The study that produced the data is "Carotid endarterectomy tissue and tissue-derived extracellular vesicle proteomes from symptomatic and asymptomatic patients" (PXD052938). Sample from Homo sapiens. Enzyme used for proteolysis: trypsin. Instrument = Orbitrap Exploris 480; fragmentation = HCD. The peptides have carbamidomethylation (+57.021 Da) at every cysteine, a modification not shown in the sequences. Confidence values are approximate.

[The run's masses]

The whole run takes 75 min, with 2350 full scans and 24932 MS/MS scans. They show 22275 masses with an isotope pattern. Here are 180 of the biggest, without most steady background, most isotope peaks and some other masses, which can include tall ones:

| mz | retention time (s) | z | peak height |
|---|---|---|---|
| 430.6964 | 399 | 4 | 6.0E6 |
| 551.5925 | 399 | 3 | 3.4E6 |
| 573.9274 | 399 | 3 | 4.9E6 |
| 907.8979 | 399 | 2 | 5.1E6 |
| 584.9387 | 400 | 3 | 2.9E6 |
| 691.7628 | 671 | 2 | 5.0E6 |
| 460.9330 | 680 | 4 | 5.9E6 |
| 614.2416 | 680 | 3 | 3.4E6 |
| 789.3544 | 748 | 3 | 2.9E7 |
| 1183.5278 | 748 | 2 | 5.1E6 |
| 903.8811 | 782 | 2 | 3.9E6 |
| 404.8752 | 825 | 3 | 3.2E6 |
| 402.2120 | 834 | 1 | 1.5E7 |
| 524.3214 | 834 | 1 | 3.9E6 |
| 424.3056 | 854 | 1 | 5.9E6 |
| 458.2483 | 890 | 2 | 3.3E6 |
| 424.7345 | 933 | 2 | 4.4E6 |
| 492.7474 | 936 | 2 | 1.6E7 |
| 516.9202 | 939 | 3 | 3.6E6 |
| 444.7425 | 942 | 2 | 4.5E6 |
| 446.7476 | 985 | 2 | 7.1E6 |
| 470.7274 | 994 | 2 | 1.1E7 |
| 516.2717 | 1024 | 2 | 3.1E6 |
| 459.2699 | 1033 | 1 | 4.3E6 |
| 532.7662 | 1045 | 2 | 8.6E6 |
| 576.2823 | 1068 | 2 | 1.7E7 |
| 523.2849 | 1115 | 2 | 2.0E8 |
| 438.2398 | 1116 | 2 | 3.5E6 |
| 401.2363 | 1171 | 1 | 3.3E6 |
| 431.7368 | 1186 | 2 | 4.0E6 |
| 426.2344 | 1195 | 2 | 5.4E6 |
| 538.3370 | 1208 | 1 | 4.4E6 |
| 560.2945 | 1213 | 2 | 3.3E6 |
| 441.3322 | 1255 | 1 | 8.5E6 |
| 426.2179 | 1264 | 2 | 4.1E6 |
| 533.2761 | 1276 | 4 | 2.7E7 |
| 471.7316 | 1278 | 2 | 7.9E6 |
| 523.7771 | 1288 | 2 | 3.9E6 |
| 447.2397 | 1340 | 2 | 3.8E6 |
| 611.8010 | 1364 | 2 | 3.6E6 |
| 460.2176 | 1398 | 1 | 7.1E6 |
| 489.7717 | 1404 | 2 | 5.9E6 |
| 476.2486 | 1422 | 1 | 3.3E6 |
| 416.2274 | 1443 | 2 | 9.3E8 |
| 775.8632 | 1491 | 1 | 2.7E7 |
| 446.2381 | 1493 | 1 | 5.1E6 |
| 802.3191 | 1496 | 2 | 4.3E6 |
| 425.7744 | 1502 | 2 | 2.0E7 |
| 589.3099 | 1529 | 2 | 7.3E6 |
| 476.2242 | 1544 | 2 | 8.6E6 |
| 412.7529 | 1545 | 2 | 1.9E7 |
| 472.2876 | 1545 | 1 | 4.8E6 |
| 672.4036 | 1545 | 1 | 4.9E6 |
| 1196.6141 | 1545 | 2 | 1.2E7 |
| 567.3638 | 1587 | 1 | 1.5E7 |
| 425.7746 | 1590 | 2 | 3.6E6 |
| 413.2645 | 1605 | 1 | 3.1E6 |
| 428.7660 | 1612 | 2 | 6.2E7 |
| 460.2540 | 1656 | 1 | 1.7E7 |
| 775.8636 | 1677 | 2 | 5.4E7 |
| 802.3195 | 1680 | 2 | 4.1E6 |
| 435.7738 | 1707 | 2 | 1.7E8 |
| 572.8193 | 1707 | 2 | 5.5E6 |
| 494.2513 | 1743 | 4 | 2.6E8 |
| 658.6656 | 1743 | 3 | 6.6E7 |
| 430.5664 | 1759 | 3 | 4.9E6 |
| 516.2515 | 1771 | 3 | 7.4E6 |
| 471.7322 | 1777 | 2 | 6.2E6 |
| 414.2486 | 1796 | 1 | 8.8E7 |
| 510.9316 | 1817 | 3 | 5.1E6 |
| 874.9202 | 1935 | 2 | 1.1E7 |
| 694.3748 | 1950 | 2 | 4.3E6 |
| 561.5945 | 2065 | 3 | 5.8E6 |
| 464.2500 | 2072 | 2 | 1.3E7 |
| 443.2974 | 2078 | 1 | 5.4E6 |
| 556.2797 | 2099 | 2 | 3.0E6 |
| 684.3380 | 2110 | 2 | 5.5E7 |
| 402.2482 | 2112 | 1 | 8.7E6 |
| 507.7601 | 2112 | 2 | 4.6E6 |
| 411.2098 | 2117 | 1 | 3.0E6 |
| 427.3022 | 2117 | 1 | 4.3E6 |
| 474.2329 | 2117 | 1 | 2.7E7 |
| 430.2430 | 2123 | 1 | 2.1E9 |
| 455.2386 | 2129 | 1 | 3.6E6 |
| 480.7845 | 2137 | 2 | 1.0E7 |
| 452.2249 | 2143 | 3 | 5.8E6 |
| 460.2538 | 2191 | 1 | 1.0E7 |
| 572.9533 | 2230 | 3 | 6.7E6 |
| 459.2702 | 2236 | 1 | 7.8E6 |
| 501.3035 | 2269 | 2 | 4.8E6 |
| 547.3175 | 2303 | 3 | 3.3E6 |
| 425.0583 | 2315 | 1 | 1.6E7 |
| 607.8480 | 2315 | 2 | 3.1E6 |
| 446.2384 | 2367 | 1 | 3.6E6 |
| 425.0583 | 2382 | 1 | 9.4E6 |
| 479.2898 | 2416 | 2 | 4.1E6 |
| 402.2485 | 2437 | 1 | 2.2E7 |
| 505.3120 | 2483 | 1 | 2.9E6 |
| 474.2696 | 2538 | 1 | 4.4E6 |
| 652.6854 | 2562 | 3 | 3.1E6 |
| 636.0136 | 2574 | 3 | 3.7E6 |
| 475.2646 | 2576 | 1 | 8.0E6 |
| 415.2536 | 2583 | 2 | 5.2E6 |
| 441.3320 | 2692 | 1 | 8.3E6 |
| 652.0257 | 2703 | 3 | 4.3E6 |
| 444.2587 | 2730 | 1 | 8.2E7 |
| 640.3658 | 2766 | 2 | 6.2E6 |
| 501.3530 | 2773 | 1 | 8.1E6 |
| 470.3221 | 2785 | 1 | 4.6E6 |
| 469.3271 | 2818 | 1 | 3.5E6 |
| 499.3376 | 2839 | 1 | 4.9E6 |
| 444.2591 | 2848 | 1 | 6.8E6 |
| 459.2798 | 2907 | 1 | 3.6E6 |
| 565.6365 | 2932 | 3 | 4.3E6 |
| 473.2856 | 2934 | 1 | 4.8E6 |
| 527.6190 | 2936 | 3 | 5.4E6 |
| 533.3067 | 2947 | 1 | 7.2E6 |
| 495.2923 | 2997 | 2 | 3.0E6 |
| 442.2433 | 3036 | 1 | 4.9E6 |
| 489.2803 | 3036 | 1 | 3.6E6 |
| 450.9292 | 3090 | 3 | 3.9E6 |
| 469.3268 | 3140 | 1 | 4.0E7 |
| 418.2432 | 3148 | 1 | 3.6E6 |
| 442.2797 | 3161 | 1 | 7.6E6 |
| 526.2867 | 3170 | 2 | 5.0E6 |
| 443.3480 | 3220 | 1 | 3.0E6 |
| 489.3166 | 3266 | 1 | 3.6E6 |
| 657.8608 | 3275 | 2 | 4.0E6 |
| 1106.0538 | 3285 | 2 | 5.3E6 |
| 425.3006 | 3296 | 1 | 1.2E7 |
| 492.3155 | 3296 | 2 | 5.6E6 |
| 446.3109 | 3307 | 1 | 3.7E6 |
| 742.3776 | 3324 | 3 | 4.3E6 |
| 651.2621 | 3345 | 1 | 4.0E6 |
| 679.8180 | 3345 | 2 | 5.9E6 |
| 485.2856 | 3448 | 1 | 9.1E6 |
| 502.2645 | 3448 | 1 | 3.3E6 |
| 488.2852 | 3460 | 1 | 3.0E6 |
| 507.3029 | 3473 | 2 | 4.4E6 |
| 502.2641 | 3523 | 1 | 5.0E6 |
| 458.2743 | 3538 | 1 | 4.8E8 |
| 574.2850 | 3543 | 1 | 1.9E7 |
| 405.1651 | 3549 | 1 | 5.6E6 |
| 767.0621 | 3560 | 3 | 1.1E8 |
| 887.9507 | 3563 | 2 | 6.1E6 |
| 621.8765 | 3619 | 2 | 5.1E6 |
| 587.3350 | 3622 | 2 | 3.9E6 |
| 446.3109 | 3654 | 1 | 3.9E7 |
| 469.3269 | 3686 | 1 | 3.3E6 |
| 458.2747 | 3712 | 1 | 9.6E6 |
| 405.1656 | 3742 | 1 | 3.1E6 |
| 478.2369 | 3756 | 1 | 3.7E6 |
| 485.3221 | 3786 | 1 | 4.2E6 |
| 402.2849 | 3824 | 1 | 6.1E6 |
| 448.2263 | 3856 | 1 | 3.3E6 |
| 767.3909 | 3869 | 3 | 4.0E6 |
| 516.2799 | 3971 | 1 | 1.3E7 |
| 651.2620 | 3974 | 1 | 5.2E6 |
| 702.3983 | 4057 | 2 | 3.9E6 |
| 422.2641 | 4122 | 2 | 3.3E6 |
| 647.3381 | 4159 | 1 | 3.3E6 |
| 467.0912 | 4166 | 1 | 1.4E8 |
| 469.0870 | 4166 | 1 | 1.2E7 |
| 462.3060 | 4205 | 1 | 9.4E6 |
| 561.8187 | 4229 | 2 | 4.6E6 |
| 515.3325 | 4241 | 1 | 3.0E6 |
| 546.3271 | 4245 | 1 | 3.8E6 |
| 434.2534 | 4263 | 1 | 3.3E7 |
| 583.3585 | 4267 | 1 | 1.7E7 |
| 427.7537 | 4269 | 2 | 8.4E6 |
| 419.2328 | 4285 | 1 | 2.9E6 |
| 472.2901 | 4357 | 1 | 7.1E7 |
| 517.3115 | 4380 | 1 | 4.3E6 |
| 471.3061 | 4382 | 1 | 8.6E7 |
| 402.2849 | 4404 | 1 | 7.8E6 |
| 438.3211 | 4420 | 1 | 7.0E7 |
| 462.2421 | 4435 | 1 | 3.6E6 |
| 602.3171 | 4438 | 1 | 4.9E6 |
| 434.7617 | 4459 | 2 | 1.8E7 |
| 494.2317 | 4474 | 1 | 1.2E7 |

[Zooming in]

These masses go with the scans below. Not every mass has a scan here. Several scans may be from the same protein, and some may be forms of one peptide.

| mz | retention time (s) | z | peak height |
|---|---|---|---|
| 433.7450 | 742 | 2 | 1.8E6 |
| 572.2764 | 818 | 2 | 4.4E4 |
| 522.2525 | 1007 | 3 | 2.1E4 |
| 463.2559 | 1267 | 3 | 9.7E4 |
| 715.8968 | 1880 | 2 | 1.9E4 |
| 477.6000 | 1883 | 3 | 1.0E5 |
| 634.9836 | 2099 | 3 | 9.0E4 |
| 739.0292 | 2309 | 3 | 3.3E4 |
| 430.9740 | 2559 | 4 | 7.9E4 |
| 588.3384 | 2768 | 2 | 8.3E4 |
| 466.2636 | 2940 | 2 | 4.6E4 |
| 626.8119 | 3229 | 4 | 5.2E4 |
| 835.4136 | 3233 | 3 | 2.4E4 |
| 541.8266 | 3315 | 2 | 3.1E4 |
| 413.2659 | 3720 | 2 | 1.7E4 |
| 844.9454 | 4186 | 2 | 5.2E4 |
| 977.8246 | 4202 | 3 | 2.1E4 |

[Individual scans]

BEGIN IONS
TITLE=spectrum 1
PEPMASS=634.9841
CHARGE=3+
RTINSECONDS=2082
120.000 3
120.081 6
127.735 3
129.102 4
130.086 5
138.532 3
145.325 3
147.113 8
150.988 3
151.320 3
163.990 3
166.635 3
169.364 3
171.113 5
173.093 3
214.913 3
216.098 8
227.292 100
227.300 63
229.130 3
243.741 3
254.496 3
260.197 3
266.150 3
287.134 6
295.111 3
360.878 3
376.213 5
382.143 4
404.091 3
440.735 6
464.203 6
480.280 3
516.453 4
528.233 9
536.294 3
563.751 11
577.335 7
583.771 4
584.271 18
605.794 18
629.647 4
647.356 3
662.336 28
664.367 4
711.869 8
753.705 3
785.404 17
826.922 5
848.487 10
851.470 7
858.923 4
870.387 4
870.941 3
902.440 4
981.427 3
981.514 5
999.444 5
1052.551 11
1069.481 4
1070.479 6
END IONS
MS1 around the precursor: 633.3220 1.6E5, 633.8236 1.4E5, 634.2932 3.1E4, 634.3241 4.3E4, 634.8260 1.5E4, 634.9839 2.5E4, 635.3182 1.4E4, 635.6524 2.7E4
Marked peaks: {"immonium F": 120.081, "y1-H2O": 129.102, "y1-NH3": 130.086, "y1": 147.113, "b7 2+": 464.203, "y4": 480.280, "b8 2+": 528.233, "b4": 536.294, "b9 2+": 563.751, "y5": 577.335, "y6": 664.367, "y8": 848.487}
First choice: HRLEDM[+15.9949]EQALSPSVFK - 0.40

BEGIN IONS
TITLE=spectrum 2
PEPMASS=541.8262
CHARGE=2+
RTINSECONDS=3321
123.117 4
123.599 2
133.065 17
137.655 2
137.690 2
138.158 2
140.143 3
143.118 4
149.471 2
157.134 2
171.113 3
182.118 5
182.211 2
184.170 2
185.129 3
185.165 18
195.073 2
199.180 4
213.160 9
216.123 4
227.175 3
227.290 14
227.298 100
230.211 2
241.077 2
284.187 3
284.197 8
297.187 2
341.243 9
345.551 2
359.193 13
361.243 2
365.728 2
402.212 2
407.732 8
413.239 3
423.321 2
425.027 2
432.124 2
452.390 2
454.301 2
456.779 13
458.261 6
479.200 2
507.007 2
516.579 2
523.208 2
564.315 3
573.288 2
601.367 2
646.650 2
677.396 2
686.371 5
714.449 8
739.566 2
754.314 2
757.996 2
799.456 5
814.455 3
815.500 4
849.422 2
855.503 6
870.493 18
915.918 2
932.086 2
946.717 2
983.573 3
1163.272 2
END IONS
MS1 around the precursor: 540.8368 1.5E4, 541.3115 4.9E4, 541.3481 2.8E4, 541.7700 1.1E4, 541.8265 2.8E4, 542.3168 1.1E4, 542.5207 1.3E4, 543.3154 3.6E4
Marked peaks: {"a2": 185.165, "b2": 213.160, "b3": 284.197, "y3": 359.193, "int ALLD": 413.239, "y4": 458.261, "y5": 573.288, "y6": 686.371, "y7": 799.456, "y8": 870.493, "y9": 983.573}
First choice: VLALLDVPDK - 0.99

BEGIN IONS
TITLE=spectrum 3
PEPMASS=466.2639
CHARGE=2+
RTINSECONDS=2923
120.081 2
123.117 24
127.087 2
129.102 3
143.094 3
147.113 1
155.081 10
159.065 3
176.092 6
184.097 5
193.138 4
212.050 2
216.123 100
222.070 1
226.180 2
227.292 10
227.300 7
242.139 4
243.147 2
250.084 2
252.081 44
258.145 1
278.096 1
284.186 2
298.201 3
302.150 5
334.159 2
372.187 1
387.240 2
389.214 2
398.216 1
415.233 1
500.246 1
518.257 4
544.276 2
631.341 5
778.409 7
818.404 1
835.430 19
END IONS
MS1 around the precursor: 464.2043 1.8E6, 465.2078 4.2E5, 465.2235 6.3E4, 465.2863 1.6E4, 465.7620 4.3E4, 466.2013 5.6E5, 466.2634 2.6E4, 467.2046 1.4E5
Marked peaks: {"y1-H2O": 129.102, "y1": 147.113, "y2-NH3": 258.145, "y3-NH3": 372.187, "y3": 389.214, "y4-H2O": 500.246, "y4": 518.257, "y5": 631.341}
First choice: KTALENQK - 0.85

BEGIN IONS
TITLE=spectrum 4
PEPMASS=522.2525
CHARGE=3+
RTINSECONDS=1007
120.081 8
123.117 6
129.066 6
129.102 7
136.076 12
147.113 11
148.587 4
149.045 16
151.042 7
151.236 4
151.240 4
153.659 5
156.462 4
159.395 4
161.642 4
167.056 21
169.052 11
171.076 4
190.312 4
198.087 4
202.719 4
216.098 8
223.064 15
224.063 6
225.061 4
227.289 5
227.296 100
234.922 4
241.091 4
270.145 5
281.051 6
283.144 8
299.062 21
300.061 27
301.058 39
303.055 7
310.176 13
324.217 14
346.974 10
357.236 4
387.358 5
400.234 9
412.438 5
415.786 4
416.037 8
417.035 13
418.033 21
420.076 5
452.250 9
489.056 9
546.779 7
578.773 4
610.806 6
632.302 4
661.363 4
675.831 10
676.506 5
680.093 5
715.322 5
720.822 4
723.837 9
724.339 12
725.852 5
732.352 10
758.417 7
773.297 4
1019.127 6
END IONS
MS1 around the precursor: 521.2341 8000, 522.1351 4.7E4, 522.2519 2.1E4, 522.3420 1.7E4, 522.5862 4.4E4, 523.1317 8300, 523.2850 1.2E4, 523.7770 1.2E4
Marked peaks: {"y1-H2O": 129.102, "immonium Y": 136.076, "y1": 147.113, "b2-H2O": 198.087, "b2": 216.098, "y2": 310.176, "y4": 452.250, "y9 2+": 546.779, "y10 2+": 610.806, "y12-NH3 2+": 723.837, "y12-NH3 2+ isotope": 724.339, "y12 2+": 732.352}
First choice: TNEQM[+15.9949]H[+15.9949]QLVAAYK - 0.40

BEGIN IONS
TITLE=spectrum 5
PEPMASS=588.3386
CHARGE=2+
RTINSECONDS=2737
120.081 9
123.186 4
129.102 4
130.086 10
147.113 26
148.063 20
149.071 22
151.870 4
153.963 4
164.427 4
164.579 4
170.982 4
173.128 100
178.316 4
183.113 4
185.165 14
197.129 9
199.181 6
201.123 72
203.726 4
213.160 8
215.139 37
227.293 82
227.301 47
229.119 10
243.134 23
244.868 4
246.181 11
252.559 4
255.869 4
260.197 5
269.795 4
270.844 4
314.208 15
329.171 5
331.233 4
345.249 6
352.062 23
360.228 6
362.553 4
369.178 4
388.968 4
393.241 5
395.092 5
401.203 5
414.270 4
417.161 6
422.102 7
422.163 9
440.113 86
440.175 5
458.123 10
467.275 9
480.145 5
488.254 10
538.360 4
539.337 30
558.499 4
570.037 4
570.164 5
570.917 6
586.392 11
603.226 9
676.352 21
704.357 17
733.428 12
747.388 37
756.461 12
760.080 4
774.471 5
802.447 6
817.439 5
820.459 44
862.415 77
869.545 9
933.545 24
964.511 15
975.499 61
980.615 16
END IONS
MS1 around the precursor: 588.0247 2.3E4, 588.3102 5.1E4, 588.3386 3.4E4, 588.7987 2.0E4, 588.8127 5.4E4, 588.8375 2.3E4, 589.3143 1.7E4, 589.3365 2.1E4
Marked peaks: {"y1-H2O": 129.102, "y1-NH3": 130.086, "y1": 147.113, "a2": 215.139, "b2": 243.134, "y2": 246.181, "y3": 345.249, "y8 2+": 467.275, "y5": 586.392, "y6": 733.428, "y7-CH4SO": 756.461, "y7-H2O": 802.447, "y7": 820.459, "y8-CH4SO": 869.545, "y8": 933.545}
First choice: ELISM[+15.9949]IQVVK - 0.99
Probably mixed in: SLLDASEEAIK [z=2] - b2 201.123, y2 260.197, b3 314.208, y3 331.233, y6 676.352, y7 747.388, y8 862.415, y9 975.499

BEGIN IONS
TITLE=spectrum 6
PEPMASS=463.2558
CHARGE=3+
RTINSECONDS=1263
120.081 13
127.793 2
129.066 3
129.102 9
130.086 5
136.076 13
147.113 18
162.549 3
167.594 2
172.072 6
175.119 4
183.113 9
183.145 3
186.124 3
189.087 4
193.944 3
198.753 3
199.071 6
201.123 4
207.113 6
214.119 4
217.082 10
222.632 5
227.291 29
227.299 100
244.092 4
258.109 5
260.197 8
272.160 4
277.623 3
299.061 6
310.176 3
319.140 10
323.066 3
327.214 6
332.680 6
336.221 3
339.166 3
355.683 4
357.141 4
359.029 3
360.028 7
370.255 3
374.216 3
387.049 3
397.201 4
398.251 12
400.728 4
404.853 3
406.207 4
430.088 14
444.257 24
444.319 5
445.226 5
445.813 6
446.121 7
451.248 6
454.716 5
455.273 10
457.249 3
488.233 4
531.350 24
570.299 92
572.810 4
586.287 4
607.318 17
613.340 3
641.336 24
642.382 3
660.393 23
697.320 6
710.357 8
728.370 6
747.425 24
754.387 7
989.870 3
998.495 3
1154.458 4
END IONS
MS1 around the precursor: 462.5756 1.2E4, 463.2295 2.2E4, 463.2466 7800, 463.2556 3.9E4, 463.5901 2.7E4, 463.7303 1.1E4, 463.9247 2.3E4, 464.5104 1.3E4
Marked peaks: {"int AG": 129.066, "y1-H2O": 129.102, "y1-NH3": 130.086, "y1": 147.113, "int SE-CO": 189.087, "int SE-H2O": 199.071, "int SE": 217.082, "int AGD": 244.092, "y2": 260.197, "int SAL": 272.160, "b3": 327.214, "b8-H2O 2+": 355.683, "a4": 370.255, "y7 2+": 374.216, "b4": 398.251, "y8-H2O 2+": 400.728, "y4": 444.319, "b5": 455.273, "precursor-H2O 3+": 457.249, "y5": 531.350, "b6": 570.299, "a7": 613.340, "b7": 641.336, "y6-H2O": 642.382, "y6": 660.393, "b8-H2O": 710.357, "b8": 728.370, "y7": 747.425}
First choice: RAVAGDASESALLK - 0.99

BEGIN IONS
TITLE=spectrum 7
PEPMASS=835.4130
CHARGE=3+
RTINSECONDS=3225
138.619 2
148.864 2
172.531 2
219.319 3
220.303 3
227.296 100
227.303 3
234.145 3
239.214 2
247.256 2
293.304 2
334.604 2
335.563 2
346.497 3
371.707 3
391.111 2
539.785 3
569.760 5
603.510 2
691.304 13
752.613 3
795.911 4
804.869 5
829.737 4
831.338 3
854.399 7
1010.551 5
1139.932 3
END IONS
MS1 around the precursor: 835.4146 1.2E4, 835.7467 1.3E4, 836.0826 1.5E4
Marked peaks: {"y2": 234.145, "b10 2+": 569.760, "b12 2+": 691.304, "b14 2+": 804.869, "precursor-NH3 3+": 829.737, "b15 2+": 854.399, "y9": 1010.551}
First choice: DELLRHDSGDQDINVVSTYISK - 0.90

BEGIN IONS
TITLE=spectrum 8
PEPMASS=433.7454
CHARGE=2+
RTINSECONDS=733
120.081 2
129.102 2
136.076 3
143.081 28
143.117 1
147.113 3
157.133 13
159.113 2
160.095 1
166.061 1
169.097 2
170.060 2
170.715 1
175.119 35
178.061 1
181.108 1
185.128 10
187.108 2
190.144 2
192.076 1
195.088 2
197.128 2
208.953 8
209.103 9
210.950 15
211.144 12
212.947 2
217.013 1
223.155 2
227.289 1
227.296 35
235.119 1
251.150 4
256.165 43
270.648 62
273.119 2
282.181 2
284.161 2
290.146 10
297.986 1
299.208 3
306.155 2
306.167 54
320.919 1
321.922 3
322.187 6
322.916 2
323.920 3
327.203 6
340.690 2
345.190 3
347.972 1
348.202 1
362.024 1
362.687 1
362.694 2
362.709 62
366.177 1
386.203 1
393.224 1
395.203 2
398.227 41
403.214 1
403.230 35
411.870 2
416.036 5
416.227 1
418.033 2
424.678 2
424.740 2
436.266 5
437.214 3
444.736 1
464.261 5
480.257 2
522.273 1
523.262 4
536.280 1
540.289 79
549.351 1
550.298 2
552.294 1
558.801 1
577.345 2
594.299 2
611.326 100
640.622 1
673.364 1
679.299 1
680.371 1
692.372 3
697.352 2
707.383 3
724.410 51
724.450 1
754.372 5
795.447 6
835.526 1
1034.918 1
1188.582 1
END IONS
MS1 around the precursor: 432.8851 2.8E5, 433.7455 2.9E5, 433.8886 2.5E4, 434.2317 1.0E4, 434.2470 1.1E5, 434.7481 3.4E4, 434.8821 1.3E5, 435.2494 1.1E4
Marked peaks: {"int AA": 143.081, "a2": 157.133, "y1": 175.119, "int AH-CO": 181.108, "b2": 185.128, "int AH": 209.103, "int HI-CO": 223.155, "int HI": 251.150, "b3": 256.165, "y4 2+": 270.648, "y2-NH3": 273.119, "y2": 290.146, "a4": 299.208, "y5 2+": 306.167, "int AHI": 322.187, "b4": 327.203, "int HID": 366.177, "y3-NH3": 386.203, "int AAHI": 393.224, "y3": 403.230, "precursor-H2O 2+": 424.740, "a5": 436.266, "int AHID": 437.214, "b5": 464.261, "y4-H2O": 522.273, "y4-NH3": 523.262, "y4": 540.289, "a6": 549.351, "b6": 577.345, "y5-NH3": 594.299, "y5": 611.326, "b7": 692.372}
First choice: LAAAHIDR - 0.60 / ALAAIHDR - 0.05 / LAAAIHDR - 0.05
The peaks leave doubt about the order of one residue pair.

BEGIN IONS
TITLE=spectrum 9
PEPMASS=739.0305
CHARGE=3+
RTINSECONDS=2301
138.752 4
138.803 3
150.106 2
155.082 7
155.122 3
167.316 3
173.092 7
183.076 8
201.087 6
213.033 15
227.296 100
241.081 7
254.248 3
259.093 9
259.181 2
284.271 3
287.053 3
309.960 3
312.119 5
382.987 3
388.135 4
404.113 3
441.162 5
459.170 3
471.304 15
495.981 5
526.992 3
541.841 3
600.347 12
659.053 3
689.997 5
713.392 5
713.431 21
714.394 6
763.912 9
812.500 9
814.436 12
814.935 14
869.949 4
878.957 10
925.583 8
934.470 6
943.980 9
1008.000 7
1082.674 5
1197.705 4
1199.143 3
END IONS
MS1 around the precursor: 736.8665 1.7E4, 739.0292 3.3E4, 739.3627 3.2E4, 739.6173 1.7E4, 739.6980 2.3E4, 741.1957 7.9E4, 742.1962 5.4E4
Marked peaks: {"a2": 173.092, "b2-H2O": 183.076, "b2": 201.087, "b3-H2O": 312.119, "int EEE": 388.135, "b4-H2O": 441.162, "b4": 459.170, "y4": 471.304, "y5": 600.347, "y13 2+": 713.392, "y6": 713.431, "y14 2+": 763.912, "y7": 812.500, "y15 2+": 814.436, "y15 2+ isotope": 814.935, "y16-H2O 2+": 869.949, "y16 2+": 878.957, "y8": 925.583, "y17-H2O 2+": 934.470, "y18 2+": 1008.000}
First choice: EAEEETTNDN[+0.9840]GVLVLEPARK - 0.75 / EAEEETTN[+0.9840]DNGVLVLEPARK - 0.15
Too few site-determining ions to place the modification firmly.

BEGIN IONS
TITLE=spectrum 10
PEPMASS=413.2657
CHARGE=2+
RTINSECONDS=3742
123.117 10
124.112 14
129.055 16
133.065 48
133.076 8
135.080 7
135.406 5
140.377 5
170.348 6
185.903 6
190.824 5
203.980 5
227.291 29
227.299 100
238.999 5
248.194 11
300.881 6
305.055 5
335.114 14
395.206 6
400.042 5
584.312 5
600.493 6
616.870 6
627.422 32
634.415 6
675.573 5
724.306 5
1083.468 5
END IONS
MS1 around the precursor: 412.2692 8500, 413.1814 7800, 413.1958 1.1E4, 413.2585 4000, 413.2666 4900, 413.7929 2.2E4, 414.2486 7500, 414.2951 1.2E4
Marked peaks: none
First choice: none found

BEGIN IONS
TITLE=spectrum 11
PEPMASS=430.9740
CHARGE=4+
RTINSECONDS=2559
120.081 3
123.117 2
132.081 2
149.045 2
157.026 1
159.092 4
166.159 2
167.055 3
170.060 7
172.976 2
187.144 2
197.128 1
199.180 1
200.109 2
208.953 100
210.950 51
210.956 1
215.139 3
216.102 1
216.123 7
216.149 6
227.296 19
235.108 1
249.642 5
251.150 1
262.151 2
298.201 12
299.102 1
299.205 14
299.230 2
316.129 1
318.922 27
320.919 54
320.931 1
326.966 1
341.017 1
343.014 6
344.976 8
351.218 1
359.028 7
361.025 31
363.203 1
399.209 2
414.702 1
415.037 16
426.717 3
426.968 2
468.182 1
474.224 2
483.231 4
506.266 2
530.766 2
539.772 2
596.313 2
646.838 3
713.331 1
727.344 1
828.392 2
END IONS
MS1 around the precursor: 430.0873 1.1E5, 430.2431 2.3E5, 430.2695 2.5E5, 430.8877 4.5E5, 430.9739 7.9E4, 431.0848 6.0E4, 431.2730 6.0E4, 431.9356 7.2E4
Marked peaks: {"immonium W": 159.092, "y3 2+": 200.109, "y4 2+": 249.642, "y2": 262.151, "b2": 316.129, "y3": 399.209, "y7 2+": 414.702, "precursor-NH3 4+": 426.717, "precursor-NH3 4+ isotope": 426.968, "y8-H2O 2+": 474.224, "y8 2+": 483.231, "y9-H2O 2+": 530.766, "y9 2+": 539.772, "y10 2+": 596.313, "y11 2+": 646.838, "y6": 727.344, "y7": 828.392}
First choice: WELTILHTNDVHSR - 0.90

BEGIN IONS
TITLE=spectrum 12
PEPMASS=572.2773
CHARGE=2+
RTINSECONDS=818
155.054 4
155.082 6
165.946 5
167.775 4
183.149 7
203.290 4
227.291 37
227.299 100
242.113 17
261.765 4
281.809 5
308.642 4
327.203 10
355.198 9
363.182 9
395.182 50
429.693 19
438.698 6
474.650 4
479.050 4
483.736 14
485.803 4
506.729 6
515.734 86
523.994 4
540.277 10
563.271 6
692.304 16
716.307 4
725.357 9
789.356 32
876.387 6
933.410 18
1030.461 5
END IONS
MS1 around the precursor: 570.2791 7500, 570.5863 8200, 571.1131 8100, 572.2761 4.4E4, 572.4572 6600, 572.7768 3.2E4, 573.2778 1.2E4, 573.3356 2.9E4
Marked peaks: {"int PG": 155.082, "a2": 183.149, "int PGS": 242.113, "a4": 327.203, "b4": 355.198, "y7-CH4SO 2+": 363.182, "y7 2+": 395.182, "y8-H2O 2+": 429.693, "y8 2+": 438.698, "y10-CH4SO 2+": 483.736, "y10-H2O 2+": 506.729, "y10 2+": 515.734, "precursor-CH4SO 2+": 540.277, "precursor-H2O 2+": 563.271, "y6": 692.304, "y7-CH4SO": 725.357, "y7": 789.356, "y8": 876.387, "y9": 933.410, "y10": 1030.461}
First choice: IPGSPPESM[+15.9949]GR - 0.99

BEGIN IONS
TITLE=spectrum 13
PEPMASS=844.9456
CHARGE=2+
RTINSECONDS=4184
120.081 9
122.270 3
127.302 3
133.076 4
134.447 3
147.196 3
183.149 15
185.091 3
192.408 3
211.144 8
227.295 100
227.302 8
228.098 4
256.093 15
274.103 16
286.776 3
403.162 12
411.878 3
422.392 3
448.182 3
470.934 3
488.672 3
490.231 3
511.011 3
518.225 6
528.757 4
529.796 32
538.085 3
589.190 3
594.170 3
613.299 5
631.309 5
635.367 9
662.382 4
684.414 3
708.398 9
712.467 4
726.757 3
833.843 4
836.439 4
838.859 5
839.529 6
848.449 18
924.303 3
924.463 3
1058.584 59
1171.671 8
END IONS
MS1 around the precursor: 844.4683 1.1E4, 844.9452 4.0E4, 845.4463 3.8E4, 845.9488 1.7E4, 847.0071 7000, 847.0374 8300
Marked peaks: {"immonium F": 120.081, "int PL-CO": 183.149, "int PL": 211.144, "b3-H2O": 256.093, "b3": 274.103, "b4-H2O": 403.162, "a5": 490.231, "b5": 518.225, "y10 2+": 529.796, "b6-H2O": 613.299, "b6": 631.309, "y6": 662.382, "y13 2+": 708.398, "precursor-NH3 2+": 836.439, "y8": 848.449, "y10": 1058.584, "y11": 1171.671}
First choice: DGTFPLPIGESVTVTR - 0.90

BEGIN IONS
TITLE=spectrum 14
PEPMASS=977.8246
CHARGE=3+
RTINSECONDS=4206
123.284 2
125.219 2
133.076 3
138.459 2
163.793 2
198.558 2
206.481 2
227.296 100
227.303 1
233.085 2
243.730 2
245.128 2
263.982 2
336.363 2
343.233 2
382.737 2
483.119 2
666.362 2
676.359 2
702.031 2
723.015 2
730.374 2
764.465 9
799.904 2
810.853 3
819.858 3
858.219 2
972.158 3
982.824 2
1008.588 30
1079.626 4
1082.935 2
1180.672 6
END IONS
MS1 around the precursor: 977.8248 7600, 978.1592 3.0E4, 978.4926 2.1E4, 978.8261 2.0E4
Marked peaks: {"y3": 343.233, "y8 2+": 382.737, "y8": 764.465, "b16-H2O 2+": 810.853, "b16 2+": 819.858, "precursor-NH3 3+": 972.158, "y10": 1008.588, "y11": 1079.626, "y12": 1180.672}
First choice: GKN[+0.9840]GGPAYEM[+15.9949]PAFTAELTAPFPPVGAPVK - 0.60

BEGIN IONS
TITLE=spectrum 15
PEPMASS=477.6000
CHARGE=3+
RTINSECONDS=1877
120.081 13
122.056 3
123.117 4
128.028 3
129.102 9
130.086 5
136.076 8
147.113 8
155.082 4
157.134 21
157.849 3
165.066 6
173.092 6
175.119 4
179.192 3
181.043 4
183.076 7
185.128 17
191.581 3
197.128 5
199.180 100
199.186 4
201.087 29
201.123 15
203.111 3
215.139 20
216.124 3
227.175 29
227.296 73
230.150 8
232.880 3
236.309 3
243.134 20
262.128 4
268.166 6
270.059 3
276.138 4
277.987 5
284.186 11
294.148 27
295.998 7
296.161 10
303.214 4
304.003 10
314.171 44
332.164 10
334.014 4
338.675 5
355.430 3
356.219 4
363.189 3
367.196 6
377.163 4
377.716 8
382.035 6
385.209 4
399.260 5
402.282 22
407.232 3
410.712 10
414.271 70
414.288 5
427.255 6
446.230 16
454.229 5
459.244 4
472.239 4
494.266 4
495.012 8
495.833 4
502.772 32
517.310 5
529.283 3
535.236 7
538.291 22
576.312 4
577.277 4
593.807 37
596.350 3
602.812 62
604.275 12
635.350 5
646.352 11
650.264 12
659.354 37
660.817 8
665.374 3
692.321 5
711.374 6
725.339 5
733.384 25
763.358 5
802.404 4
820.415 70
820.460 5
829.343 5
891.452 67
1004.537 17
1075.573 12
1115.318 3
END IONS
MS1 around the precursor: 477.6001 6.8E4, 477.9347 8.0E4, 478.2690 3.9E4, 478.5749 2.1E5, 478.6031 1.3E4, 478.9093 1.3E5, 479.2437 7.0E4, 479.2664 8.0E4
Marked peaks: {"y1-H2O": 129.102, "y1-NH3": 130.086, "y1": 147.113, "int AL-CO": 157.134, "int EA-CO": 173.092, "int EA-H2O": 183.076, "int AL": 185.128, "a2": 199.180, "int EA": 201.087, "int LE-CO": 215.139, "b2": 227.175, "int LE": 243.134, "int LEA-H2O": 296.161, "y2": 303.214, "int LEA": 314.171, "b3": 356.219, "y6 2+": 367.196, "int EALA": 385.209, "a4": 399.260, "y3": 402.282, "y7 2+": 410.712, "b4": 427.255, "y8 2+": 446.230, "y9 2+": 502.772, "y4": 517.310, "y10-H2O 2+": 529.283, "y10 2+": 538.291, "y11-H2O 2+": 593.807, "y11 2+": 602.812, "y5": 646.352, "y12 2+": 659.354, "y6": 733.384, "y7-H2O": 802.404, "y7": 820.415, "y8": 891.452, "y9": 1004.537, "y10": 1075.573}
First choice: ILEALASSEDVRK - 0.99

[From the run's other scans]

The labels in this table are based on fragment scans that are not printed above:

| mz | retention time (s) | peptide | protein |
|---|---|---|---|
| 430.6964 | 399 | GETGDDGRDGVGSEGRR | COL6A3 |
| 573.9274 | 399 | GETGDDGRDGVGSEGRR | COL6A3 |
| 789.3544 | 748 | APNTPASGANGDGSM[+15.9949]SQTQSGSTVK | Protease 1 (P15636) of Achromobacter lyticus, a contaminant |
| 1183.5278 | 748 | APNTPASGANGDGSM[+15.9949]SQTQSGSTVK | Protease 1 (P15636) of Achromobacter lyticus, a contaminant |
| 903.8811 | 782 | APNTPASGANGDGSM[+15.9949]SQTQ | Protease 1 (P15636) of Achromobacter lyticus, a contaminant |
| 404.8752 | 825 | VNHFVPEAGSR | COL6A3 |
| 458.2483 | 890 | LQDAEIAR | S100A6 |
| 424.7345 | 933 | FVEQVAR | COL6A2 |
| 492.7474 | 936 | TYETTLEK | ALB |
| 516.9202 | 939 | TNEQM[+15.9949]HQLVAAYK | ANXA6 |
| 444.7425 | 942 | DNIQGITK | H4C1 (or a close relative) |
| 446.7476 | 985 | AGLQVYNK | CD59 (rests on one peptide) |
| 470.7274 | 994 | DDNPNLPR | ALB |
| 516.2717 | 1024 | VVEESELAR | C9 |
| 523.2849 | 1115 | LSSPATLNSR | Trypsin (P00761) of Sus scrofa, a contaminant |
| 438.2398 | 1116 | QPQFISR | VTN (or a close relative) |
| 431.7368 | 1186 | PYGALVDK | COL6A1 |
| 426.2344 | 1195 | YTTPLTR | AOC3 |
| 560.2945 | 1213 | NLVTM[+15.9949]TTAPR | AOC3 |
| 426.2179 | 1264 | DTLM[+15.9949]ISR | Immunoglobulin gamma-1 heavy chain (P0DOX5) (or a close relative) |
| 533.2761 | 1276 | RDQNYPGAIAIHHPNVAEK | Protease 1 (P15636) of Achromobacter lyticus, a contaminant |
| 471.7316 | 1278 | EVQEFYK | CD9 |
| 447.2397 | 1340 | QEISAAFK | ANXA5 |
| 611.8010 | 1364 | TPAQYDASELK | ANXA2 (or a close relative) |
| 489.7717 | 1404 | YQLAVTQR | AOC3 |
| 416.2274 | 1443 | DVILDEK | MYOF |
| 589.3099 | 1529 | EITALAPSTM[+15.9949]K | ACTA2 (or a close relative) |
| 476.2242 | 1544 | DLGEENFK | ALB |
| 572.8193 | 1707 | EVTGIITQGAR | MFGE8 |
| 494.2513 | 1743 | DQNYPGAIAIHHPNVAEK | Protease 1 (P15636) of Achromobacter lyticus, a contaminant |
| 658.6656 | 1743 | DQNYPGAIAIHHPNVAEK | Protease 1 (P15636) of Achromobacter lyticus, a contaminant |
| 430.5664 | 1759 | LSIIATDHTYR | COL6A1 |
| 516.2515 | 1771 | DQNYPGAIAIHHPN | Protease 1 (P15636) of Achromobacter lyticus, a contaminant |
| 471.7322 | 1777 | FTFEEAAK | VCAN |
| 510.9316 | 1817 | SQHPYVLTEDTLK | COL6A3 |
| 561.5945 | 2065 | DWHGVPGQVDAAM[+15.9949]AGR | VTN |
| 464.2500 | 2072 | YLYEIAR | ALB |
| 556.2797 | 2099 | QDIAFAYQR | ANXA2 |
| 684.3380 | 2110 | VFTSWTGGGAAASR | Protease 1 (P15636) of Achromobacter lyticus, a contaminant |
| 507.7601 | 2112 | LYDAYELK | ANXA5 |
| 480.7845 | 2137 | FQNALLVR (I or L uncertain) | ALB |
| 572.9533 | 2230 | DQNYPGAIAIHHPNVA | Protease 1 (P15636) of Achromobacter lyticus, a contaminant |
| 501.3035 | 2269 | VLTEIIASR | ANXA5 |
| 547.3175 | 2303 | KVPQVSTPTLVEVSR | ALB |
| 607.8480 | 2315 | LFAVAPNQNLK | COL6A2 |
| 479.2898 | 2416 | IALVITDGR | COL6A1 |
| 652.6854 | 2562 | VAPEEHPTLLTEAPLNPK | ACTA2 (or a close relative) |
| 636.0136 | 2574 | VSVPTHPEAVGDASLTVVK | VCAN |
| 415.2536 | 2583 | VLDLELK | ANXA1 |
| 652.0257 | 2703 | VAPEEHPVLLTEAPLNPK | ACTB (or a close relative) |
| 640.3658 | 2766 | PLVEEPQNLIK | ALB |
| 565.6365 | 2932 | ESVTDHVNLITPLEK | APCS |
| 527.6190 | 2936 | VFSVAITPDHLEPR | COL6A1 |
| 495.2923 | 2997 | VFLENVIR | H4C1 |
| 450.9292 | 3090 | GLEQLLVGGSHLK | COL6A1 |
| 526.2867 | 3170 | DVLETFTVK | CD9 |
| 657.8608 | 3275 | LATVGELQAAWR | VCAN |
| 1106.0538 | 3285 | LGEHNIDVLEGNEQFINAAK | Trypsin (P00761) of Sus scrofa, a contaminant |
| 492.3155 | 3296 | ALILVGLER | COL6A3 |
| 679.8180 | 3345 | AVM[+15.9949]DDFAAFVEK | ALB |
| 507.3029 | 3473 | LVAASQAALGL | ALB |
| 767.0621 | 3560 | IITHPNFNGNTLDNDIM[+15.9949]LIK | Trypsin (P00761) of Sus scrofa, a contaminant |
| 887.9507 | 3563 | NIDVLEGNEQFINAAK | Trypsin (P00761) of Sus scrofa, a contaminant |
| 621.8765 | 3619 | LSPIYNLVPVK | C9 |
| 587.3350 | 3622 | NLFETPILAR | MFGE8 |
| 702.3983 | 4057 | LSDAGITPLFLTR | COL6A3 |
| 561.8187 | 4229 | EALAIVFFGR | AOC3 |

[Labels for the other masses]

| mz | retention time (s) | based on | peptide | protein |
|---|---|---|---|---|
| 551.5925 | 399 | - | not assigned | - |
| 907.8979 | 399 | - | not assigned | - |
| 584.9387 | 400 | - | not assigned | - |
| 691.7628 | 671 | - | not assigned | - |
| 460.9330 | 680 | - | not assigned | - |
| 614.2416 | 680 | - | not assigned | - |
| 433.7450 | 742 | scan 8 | LAAAHIDR (uncertain) | - |
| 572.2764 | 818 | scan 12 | IPGSPPESM[+15.9949]GR | GDI2 |
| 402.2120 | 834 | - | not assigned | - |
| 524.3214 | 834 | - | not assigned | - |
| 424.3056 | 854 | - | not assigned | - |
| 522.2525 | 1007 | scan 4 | TNEQM[+15.9949]H[+15.9949]QLVAAYK (only a guess) | ANXA6, if the peptide is right |
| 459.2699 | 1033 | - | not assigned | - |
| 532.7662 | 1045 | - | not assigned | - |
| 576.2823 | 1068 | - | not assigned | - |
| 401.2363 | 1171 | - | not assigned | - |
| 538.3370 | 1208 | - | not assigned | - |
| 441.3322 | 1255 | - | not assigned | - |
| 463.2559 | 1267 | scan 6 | RAVAGDASESALLK | ATP1A1 |
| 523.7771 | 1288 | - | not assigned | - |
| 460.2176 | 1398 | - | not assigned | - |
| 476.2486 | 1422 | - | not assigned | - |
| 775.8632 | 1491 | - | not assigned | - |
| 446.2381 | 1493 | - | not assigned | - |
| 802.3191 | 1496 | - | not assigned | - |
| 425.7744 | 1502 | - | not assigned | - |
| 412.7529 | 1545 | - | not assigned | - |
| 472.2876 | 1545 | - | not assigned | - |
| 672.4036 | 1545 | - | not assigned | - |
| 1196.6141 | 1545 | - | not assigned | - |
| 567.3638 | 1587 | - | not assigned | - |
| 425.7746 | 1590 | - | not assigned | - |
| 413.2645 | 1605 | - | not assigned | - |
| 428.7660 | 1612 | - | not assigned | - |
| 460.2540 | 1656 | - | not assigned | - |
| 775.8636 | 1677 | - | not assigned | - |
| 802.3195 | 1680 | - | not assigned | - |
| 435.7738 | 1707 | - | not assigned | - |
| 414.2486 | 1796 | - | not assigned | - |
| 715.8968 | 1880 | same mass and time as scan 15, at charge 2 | ILEALASSEDVRK | LNPEP |
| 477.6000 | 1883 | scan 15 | ILEALASSEDVRK | LNPEP |
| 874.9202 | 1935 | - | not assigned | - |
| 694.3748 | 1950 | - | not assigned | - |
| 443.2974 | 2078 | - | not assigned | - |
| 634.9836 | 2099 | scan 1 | HRLEDM[+15.9949]EQALSPSVFK (only a guess) | SERPING1, if the peptide is right |
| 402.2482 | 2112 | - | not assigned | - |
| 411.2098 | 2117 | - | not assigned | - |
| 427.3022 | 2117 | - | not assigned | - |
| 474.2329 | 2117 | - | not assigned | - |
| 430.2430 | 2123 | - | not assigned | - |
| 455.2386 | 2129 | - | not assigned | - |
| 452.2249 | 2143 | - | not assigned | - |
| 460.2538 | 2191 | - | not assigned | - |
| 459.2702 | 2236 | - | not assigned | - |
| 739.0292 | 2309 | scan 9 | EAEEETTNDN[+0.9840]GVLVLEPARK (site uncertain) | MCAM |
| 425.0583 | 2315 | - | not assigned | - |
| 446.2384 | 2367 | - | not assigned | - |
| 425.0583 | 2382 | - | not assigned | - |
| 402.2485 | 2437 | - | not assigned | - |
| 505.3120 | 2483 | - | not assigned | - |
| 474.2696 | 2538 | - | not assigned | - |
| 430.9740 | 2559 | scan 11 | WELTILHTNDVHSR | NT5E |
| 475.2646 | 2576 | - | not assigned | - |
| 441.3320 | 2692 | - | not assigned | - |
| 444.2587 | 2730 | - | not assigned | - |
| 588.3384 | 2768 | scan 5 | ELISM[+15.9949]IQVVK | PTPRC |
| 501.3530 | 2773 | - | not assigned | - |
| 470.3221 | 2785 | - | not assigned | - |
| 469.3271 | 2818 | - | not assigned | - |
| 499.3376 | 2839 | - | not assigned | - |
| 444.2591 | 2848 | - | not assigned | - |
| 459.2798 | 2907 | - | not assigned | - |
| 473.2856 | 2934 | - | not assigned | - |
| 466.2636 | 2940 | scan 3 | KTALENQK | STX4 |
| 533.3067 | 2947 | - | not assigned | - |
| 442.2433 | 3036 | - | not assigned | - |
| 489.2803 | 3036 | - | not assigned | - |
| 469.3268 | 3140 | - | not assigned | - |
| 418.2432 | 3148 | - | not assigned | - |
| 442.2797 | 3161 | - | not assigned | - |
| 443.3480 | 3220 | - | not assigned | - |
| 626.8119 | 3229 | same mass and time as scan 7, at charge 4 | DELLRHDSGDQDINVVSTYISK | NT5E |
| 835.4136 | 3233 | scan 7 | DELLRHDSGDQDINVVSTYISK | NT5E |
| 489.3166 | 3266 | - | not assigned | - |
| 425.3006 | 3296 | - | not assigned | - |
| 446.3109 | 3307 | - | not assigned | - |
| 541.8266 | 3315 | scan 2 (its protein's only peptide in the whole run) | VLALLDVPDK | BPNT2 (rests on one peptide) |
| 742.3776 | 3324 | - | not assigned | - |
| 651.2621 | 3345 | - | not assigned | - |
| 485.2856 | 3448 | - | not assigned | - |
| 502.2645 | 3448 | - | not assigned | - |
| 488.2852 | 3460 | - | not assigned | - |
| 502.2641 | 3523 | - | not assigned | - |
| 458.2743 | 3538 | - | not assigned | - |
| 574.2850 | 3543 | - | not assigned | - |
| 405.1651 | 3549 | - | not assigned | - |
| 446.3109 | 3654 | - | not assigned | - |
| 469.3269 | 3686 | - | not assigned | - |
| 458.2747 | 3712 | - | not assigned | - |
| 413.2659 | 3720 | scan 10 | not assigned | - |
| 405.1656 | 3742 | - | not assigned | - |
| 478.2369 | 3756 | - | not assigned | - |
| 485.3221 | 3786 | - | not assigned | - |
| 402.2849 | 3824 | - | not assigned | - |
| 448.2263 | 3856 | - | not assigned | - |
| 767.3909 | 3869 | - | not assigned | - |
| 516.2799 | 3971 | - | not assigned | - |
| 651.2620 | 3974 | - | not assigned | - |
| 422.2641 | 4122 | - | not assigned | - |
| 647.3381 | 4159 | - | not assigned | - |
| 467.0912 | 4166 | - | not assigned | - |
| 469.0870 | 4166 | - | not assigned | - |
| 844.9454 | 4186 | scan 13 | DGTFPLPIGESVTVTR | ICAM1 |
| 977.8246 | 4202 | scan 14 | GKN[+0.9840]GGPAYEM[+15.9949]PAFTAELTAPFPPVGAPVK (uncertain) | COL8A1, if the peptide is right |
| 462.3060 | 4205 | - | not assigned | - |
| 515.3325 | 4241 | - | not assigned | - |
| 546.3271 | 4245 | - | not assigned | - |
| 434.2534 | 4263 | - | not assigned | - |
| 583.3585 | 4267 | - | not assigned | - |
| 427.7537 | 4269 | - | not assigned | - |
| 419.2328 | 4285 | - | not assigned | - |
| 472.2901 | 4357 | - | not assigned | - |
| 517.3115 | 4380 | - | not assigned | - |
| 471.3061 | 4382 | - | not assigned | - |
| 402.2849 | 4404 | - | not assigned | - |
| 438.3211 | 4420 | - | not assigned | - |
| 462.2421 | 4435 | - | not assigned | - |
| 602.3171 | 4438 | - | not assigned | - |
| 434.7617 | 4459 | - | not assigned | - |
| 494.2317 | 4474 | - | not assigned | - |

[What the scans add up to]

- Scans 7 and 11: 2 peptides of 5'-nucleotidase (NT5E, P21589). These scans cover residues 27-40 and 513-534 of its 574 residues.